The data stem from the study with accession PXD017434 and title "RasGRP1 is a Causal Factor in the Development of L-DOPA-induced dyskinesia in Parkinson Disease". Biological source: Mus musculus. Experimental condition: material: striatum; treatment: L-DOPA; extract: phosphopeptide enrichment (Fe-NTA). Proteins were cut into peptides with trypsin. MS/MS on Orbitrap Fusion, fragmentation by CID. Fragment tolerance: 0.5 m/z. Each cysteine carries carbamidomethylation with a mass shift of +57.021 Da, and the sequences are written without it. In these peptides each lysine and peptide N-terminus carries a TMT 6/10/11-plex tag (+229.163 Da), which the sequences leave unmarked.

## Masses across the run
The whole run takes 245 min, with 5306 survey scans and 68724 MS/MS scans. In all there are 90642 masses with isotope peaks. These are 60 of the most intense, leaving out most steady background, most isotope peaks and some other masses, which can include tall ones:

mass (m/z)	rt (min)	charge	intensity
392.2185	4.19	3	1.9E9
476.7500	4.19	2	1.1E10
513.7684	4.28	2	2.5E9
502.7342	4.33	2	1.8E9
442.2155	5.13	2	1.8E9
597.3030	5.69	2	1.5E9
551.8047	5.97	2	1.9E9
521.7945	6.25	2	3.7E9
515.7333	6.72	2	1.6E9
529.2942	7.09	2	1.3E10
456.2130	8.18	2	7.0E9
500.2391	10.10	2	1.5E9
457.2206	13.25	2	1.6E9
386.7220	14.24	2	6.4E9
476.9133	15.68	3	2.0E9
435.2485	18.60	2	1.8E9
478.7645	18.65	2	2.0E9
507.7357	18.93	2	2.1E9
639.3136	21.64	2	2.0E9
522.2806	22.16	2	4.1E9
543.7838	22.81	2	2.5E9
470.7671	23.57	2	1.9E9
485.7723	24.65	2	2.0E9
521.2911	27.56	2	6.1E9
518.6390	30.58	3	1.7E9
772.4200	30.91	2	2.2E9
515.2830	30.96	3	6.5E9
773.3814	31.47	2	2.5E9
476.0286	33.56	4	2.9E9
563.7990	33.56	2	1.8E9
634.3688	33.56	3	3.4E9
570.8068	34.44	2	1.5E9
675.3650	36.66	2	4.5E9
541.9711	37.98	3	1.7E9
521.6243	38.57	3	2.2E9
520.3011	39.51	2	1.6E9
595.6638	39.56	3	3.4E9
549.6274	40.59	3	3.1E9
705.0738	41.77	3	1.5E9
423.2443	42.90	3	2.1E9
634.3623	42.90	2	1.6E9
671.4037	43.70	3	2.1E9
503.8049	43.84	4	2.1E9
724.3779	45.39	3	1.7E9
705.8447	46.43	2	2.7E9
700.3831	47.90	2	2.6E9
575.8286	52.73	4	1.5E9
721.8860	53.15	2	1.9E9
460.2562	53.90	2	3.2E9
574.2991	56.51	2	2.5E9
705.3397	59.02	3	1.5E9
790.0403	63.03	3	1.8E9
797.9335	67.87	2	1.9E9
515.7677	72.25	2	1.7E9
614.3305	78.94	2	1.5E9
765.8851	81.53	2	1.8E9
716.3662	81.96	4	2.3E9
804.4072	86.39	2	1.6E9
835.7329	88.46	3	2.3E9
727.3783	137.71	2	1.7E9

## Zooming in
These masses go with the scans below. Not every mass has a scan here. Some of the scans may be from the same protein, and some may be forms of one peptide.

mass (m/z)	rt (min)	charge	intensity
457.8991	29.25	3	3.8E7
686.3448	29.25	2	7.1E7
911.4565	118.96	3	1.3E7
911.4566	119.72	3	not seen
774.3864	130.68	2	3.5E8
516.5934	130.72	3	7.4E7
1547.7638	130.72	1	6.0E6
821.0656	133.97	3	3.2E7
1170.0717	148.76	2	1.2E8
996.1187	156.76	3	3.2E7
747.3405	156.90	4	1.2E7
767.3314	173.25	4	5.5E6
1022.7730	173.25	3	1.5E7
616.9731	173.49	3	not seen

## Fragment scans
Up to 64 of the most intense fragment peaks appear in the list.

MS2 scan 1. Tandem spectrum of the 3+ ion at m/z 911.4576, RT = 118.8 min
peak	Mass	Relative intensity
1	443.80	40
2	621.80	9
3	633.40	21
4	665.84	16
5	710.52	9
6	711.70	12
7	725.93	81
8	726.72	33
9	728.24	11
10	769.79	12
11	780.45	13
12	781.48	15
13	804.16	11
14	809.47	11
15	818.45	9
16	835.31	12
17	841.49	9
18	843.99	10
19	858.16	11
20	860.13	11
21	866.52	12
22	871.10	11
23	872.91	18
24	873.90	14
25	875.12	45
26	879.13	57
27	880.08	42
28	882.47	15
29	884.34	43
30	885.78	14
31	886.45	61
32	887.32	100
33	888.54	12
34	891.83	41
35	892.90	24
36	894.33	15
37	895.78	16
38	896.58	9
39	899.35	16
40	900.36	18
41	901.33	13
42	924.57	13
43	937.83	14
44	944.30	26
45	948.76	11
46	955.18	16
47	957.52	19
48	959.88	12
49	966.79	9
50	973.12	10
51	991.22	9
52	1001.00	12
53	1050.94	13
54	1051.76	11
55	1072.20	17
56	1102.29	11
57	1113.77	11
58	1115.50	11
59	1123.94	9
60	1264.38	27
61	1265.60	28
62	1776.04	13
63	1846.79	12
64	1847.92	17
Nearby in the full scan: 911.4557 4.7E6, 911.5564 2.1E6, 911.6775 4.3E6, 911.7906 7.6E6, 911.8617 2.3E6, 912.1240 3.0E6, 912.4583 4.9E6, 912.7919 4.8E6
Fragment assignments:
y4: 633.40
y7: 886.45
y7 2+: 443.80
y8: 957.52
y13 2+: 725.93
b7: 818.45
b17: 1846.79
b19 2+: 1001.00
b8-NH3: 900.36
b11-NH3: 1265.60
b17-H3PO4 2+: 875.12
b8-H2O or y16-H2O 2+: 899.35
precursor-H3PO4 3+: 879.13
b8-NH3 isotope: 901.33
Proposed peptide: SQGGGDSVS[Phospho]PTPPEGLAPGVEAGK
Assignment confidence: possible
Close rivals: SQGGGDSVSPT[Phospho]PPEGLAPGVEAGK (unlikely)
Protein: Active breakpoint cluster region-related protein (Abr, Q5SSL4), if the peptide is right

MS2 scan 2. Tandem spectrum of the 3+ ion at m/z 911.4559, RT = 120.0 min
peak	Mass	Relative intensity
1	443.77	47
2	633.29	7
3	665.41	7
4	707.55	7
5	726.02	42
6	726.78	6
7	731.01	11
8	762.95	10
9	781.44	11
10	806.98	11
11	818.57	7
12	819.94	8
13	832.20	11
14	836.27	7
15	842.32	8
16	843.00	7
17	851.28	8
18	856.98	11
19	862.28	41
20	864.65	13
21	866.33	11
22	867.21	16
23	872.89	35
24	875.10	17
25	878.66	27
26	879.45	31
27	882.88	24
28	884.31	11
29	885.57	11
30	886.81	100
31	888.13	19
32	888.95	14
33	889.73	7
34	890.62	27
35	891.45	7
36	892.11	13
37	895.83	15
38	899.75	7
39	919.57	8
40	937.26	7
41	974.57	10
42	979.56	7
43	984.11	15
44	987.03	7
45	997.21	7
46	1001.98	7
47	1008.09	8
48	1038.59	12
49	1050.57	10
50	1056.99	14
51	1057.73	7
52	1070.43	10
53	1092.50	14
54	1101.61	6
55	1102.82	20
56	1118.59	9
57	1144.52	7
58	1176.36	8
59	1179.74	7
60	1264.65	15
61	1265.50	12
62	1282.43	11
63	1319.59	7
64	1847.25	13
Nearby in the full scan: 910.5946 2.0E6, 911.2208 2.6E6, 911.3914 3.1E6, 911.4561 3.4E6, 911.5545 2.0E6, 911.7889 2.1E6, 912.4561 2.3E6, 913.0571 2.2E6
Fragment assignments:
y4: 633.29
y7: 886.81
y7 2+: 443.77
y9: 1070.43
y13 2+: 726.02
y22 2+: 1144.52
b7: 818.57
b11: 1282.43
b15 2+: 832.20
y20-H3PO4 2+: 1038.59
b11-H2O: 1264.65
b17-H3PO4 2+: 875.10
b22-H3PO4 2+: 1101.61
b11-H2O isotope: 1265.50
Proposed peptide: SQGGGDSVS[Phospho]PTPPEGLAPGVEAGK
Assignment confidence: likely
Close rivals: SQGGGDSVSPT[Phospho]PPEGLAPGVEAGK (unlikely); SQGGGDS[Phospho]VSPTPPEGLAPGVEAGK (unlikely)
Protein: Active breakpoint cluster region-related protein (Abr, Q5SSL4)

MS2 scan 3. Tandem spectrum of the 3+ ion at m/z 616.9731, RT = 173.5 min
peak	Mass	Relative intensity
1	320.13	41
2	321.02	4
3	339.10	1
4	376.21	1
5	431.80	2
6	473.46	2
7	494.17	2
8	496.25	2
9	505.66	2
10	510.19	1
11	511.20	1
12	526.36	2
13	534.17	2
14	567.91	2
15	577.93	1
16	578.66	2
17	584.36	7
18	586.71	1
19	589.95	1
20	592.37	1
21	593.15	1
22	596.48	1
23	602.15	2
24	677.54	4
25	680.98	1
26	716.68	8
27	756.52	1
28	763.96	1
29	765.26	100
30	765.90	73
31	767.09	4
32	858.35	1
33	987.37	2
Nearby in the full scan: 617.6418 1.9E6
Fragment assignments:
y3: 320.13
y4: 677.54
y6 2+: 431.80
y7 2+: 496.25
b6: 987.37
b9-H3PO4 2+: 716.68
b9 2+ or b10-H3PO4 2+: 765.26
precursor-H3PO4 3+: 584.36
Proposed peptide: FS[Phospho]WGAEGQKPGF
Assignment confidence: likely
Protein: Isoform 4 of Myelin basic protein (Mbp, P04370-4) (or a close relative), if the peptide is right

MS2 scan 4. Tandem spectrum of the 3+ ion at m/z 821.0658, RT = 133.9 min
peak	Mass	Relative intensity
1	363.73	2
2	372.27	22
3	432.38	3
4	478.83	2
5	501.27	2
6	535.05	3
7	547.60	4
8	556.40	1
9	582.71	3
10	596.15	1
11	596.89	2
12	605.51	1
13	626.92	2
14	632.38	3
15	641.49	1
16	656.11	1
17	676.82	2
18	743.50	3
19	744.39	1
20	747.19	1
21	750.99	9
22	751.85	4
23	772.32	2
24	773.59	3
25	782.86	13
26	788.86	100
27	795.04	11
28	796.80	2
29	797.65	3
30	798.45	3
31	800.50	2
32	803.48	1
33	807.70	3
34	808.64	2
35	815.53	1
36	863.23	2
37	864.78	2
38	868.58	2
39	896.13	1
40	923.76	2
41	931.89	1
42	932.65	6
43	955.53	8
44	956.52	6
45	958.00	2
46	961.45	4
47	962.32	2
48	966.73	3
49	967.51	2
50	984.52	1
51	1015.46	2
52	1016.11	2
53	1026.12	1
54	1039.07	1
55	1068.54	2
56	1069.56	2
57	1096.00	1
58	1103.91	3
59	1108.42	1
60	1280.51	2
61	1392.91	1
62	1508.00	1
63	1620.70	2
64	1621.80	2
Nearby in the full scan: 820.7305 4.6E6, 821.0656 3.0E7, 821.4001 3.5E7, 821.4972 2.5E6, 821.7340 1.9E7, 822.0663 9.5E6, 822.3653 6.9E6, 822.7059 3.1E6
Fragment assignments:
y4: 743.50
y4 2+: 372.27
y6: 955.53
y7: 1068.54
y7 2+: 535.05
y9 2+: 626.92
y11 2+: 750.99
b2: 432.38
b6: 961.45
y15-H3PO4 2+: 966.73
precursor-H3PO4 3+: 788.86
y4 isotope: 744.39
y6 isotope: 956.52
b6 isotope: 962.32
y7 isotope: 1069.56
Proposed peptide: SDS[Phospho]CSDFTAILPDKPNR
Assignment confidence: likely
Close rivals: SDSCS[Phospho]DFTAILPDKPNR (unlikely)
Protein: Regulator of G-protein signaling 8 (Rgs8, Q8BXT1)

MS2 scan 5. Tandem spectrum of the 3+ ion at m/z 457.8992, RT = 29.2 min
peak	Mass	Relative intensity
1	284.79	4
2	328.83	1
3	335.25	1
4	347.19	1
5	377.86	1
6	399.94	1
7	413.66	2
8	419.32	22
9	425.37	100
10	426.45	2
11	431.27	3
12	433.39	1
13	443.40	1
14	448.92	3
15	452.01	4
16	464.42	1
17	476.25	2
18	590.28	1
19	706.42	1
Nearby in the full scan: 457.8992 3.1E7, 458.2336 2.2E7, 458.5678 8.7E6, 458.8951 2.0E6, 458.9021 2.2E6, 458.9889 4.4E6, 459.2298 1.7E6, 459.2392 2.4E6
Fragment assignments:
b5 2+: 448.92
b3-H3PO4 2+: 284.79
precursor-H3PO4 3+: 425.37
precursor-H2O 3+: 452.01
Proposed peptide: RLS[Phospho]TEEATR
Assignment confidence: confident
Protein: Regulator of G-protein signaling 8 (Rgs8, Q8BXT1)

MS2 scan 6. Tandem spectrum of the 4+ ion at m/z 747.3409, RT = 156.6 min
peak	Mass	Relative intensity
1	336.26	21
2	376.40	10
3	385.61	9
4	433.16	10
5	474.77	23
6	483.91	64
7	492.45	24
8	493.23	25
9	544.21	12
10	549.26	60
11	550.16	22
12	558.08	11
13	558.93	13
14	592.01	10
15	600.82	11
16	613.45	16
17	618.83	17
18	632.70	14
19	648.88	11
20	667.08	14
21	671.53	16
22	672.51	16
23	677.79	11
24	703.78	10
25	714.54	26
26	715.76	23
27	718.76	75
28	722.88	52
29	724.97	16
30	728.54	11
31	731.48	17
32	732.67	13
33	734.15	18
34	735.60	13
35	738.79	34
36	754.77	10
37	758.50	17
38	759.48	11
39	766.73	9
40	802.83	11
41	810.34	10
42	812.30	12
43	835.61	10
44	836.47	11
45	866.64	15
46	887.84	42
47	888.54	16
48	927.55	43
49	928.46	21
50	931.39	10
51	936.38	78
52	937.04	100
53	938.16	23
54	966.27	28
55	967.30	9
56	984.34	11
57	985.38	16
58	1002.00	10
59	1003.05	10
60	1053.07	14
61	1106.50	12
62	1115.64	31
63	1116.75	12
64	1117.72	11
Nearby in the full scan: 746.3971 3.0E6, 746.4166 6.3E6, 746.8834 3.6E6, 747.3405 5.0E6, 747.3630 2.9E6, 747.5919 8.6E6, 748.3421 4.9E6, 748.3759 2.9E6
Fragment assignments:
y6: 671.53
y7: 758.50
y16 2+: 936.38
y17 2+: 1002.00
b9: 1115.64
y15 2+ or y16-H3PO4 2+: 887.84
precursor-H3PO4 4+: 722.88
y7 isotope: 759.48
b9 isotope: 1116.75
Proposed peptide: GPPEGSETMPYIDES[Phospho]PTMSPQLSAR
Assignment confidence: possible
Close rivals: GPPEGSETMPY[Phospho]IDESPTMSPQLSAR (unlikely)
Protein: Active breakpoint cluster region-related protein (Abr, Q5SSL4), if the peptide is right

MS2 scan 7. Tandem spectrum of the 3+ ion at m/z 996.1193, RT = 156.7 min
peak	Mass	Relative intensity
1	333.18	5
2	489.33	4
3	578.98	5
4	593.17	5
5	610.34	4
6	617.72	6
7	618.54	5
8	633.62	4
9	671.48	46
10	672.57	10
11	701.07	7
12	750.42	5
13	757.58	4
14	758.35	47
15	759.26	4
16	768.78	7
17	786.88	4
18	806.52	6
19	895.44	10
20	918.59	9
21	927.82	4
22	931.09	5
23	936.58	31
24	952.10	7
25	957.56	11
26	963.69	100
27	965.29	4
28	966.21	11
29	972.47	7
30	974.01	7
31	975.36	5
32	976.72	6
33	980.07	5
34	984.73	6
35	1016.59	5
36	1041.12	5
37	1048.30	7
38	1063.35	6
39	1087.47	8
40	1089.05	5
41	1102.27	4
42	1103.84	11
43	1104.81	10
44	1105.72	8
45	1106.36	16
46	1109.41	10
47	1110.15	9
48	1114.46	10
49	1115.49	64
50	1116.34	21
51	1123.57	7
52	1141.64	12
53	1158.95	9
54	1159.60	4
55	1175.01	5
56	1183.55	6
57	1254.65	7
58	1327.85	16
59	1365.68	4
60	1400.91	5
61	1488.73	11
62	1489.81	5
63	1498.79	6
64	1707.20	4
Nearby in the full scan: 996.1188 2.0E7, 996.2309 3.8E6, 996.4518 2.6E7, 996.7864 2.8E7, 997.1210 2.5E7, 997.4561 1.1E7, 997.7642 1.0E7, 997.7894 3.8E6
Fragment assignments:
y3: 333.18
y6: 671.48
y7: 758.35
y11: 1254.65
y14 2+: 806.52
y16 2+: 936.58
b4: 610.34
b9: 1115.49
b12: 1488.73
b19 2+: 1158.95
b22 2+: 1327.85
y9-H2O: 972.47
y11-H3PO4 2+: 578.98
y13-H3PO4 2+: 701.07
y14-H3PO4 2+: 757.58
b19-H3PO4 2+: 1109.41
b18-H2O 2+ or b18-NH3 2+: 1106.36
precursor-H3PO4 3+: 963.69
y6 isotope: 672.57
y7 isotope: 759.26
b9 isotope: 1116.34
b12 isotope: 1489.81
Proposed peptide: GPPEGSETMPYIDES[Phospho]PTMSPQLSAR
Assignment confidence: probable
Protein: Active breakpoint cluster region-related protein (Abr, Q5SSL4)

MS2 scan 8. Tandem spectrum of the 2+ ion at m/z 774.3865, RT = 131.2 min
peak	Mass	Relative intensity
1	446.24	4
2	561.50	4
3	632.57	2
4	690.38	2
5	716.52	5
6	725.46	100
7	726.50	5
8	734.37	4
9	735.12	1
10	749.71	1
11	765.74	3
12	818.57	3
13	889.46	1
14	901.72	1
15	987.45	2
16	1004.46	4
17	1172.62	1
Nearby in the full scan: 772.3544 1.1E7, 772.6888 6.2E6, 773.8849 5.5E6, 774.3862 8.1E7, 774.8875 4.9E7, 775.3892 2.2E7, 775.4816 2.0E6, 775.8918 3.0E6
Fragment assignments:
y3: 561.50
y6: 818.57
y7: 1004.46
b8: 1172.62
b2-H3PO4: 446.24
b3-H3PO4: 632.57
b6-H3PO4: 889.46
precursor-H3PO4 2+: 725.46
Proposed peptide: FS[Phospho]WGAEGQK
Assignment confidence: confident
Protein: Isoform 4 of Myelin basic protein (Mbp, P04370-4) (or a close relative)

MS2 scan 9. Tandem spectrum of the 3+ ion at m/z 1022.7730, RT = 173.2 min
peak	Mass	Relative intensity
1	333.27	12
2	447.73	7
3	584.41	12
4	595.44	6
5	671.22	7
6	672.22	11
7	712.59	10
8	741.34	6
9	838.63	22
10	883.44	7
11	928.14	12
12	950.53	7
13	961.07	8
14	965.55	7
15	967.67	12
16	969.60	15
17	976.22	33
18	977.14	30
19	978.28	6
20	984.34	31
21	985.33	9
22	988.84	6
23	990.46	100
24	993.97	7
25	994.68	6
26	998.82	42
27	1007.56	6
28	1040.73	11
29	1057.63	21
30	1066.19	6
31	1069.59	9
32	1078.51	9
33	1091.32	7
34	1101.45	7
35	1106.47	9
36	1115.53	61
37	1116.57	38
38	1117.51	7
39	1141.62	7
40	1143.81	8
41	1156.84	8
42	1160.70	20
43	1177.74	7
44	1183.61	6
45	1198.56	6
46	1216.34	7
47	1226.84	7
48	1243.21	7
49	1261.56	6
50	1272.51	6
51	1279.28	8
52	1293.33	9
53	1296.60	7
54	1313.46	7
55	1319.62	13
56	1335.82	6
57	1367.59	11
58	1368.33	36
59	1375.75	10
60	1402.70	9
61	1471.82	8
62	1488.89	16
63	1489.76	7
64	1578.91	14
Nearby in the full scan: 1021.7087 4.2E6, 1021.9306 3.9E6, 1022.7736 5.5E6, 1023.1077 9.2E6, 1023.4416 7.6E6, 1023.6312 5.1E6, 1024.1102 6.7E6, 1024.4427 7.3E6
Relative to scan 7, the neutral mass is about 79.96 Da heavier. Recurring here: scan 7's b12 and y3. Moved by the same mass, divided by the ion's charge: scan 7's b22 2+ to 1367.59, y7 to 838.63, y16 2+ to 976.22.
Fragment assignments:
y3: 333.27
y7: 838.63
y8: 969.60
y10 2+: 584.41
y13: 1578.91
y15 2+: 928.14
y16 2+: 976.22
b7: 883.44
b8: 984.34
b11: 1375.75
b12: 1488.89
b16 2+: 998.82
b22 2+: 1367.59
y10-H3PO4: 1069.59
y23-H3PO4 2+: 1293.33
b17-H2O 2+: 1040.73
b18-H3PO4 2+: 1066.19
y16-H2O 2+ or b8-NH3: 967.67
precursor-H3PO4 3+: 990.46
b8 isotope: 985.33
b12 isotope: 1489.76
Proposed peptide: GPPEGSETMPYIDES[Phospho]PTMS[Phospho]PQLSAR
Assignment confidence: probable
Protein: Active breakpoint cluster region-related protein (Abr, Q5SSL4)

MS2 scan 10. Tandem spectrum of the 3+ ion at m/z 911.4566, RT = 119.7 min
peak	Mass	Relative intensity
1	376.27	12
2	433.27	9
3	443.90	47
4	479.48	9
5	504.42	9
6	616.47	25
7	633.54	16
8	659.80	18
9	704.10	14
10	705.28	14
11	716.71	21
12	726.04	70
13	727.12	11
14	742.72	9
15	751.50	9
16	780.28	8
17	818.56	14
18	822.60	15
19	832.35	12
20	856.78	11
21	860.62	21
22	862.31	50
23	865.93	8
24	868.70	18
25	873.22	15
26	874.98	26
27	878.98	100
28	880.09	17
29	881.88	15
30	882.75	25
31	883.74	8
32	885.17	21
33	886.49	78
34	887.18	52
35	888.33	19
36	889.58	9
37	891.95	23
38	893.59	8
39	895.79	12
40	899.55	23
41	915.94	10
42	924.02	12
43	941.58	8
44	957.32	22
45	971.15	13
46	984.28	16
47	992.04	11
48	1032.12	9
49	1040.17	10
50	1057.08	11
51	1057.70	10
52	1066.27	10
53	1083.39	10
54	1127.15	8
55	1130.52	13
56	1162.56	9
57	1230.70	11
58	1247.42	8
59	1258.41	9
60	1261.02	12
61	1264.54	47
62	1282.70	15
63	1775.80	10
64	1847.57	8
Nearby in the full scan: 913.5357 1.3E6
Fragment assignments:
y1: 376.27
y2: 433.27
y3: 504.42
y4: 633.54
y7: 886.49
y7 2+: 443.90
y8 2+: 479.48
y13 2+: 726.04
b5: 616.47
b7: 818.56
b11: 1282.70
b15 2+: 832.35
b16: 1775.80
b11-H2O: 1264.54
b17-H3PO4 2+: 874.98
b19-H2O 2+: 992.04
b21-H3PO4 2+: 1066.27
b23-H3PO4 2+: 1130.52
b8-H2O or y16-H2O 2+: 899.55
precursor-H3PO4 3+: 878.98
Proposed peptide: SQGGGDSVS[Phospho]PTPPEGLAPGVEAGK
Assignment confidence: likely
Protein: Active breakpoint cluster region-related protein (Abr, Q5SSL4), if the peptide is right

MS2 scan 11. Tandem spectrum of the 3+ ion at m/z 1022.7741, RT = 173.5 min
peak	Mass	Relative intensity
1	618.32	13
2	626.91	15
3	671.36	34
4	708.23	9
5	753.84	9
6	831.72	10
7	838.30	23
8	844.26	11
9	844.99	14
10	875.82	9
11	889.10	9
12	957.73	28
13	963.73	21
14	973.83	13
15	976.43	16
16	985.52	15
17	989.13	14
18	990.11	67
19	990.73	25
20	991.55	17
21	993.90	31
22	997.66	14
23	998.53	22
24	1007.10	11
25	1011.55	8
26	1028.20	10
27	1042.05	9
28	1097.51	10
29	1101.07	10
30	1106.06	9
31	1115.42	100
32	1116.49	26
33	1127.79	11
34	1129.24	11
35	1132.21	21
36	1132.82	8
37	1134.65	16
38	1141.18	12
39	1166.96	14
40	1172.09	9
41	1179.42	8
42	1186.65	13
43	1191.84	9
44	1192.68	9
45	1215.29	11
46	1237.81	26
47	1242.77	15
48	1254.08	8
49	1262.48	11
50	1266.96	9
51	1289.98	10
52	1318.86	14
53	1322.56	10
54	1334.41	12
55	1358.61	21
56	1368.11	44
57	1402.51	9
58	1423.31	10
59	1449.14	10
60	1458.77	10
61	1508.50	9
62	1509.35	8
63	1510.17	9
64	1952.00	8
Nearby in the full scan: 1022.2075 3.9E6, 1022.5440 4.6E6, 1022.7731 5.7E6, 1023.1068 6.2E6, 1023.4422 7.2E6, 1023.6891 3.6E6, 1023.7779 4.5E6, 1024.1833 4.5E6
Fragment assignments:
y6: 671.36
y7: 838.30
y11: 1334.41
y16 2+: 976.43
y17 2+: 1042.05
b9: 1115.42
b9-H2O: 1097.51
b18-H2O 2+: 1106.06
b22-H3PO4 2+: 1318.86
precursor-H3PO4 3+: 990.11
b9 isotope: 1116.49
Proposed peptide: GPPEGSETMPYIDES[Phospho]PTMS[Phospho]PQLSAR
Assignment confidence: possible
Close rivals: GPPEGSETMPYIDESPT[Phospho]MS[Phospho]PQLSAR (unlikely)
Protein: Active breakpoint cluster region-related protein (Abr, Q5SSL4), if the peptide is right

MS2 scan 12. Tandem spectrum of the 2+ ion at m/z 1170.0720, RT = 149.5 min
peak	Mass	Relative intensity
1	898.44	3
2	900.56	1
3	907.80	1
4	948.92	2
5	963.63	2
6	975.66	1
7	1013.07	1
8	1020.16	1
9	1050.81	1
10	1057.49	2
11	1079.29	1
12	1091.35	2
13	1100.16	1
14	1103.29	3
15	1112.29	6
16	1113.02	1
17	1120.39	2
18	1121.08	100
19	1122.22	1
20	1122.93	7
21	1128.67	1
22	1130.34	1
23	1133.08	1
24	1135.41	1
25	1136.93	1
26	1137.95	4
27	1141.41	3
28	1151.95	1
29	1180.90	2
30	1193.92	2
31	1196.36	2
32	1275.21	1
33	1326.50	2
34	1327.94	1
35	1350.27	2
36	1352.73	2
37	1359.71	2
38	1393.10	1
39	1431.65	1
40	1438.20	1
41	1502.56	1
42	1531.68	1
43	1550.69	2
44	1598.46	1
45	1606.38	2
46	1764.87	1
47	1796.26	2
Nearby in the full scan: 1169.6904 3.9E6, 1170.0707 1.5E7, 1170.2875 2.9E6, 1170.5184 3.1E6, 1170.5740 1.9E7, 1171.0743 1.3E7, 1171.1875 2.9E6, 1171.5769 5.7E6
Fragment assignments:
y11: 1352.73
y15 2+: 898.44
precursor-H3PO4 2+: 1121.08
Proposed peptide: FS[Phospho]WGAEGQKPGFGYGGR
Assignment confidence: possible
Protein: Isoform 4 of Myelin basic protein (Mbp, P04370-4) (or a close relative), if the peptide is right

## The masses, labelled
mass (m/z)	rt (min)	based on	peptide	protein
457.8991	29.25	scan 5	RLS[Phospho]TEEATR	Rgs8
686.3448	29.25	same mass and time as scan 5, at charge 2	RLS[Phospho]TEEATR	Rgs8
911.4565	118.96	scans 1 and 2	SQGGGDSVS[Phospho]PTPPEGLAPGVEAGK (site uncertain)	Abr
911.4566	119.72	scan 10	SQGGGDSVS[Phospho]PTPPEGLAPGVEAGK (uncertain)	Abr, if the peptide is right
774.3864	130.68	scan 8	FS[Phospho]WGAEGQK	Mbp (or a close relative)
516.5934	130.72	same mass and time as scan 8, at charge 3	FS[Phospho]WGAEGQK	Mbp (or a close relative)
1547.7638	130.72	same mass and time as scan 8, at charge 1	FS[Phospho]WGAEGQK	Mbp (or a close relative)
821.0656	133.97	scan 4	SDS[Phospho]CSDFTAILPDKPNR (site uncertain)	Rgs8
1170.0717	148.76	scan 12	FS[Phospho]WGAEGQKPGFGYGGR (uncertain)	Mbp (or a close relative), if the peptide is right
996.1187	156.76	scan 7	GPPEGSETMPYIDES[Phospho]PTMSPQLSAR	Abr
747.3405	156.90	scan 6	GPPEGSETMPYIDES[Phospho]PTMSPQLSAR (uncertain)	Abr, if the peptide is right
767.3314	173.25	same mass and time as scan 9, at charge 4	GPPEGSETMPYIDES[Phospho]PTMS[Phospho]PQLSAR	Abr
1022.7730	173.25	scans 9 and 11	GPPEGSETMPYIDES[Phospho]PTMS[Phospho]PQLSAR	Abr
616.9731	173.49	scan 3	FS[Phospho]WGAEGQKPGF (uncertain)	Mbp (or a close relative), if the peptide is right

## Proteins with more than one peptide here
- Scans 2, 7 and 9: 2 peptides of Active breakpoint cluster region-related protein (Abr, Q5SSL4). These scans cover residues 39-87 of its 859 residues. Scans 1, 6, 10 and 11 may belong here too.
- Scans 4 and 5: 2 peptides of Regulator of G-protein signaling 8 (Rgs8, Q8BXT1). These scans cover residues 24-40 and 44-52 of its 180 residues.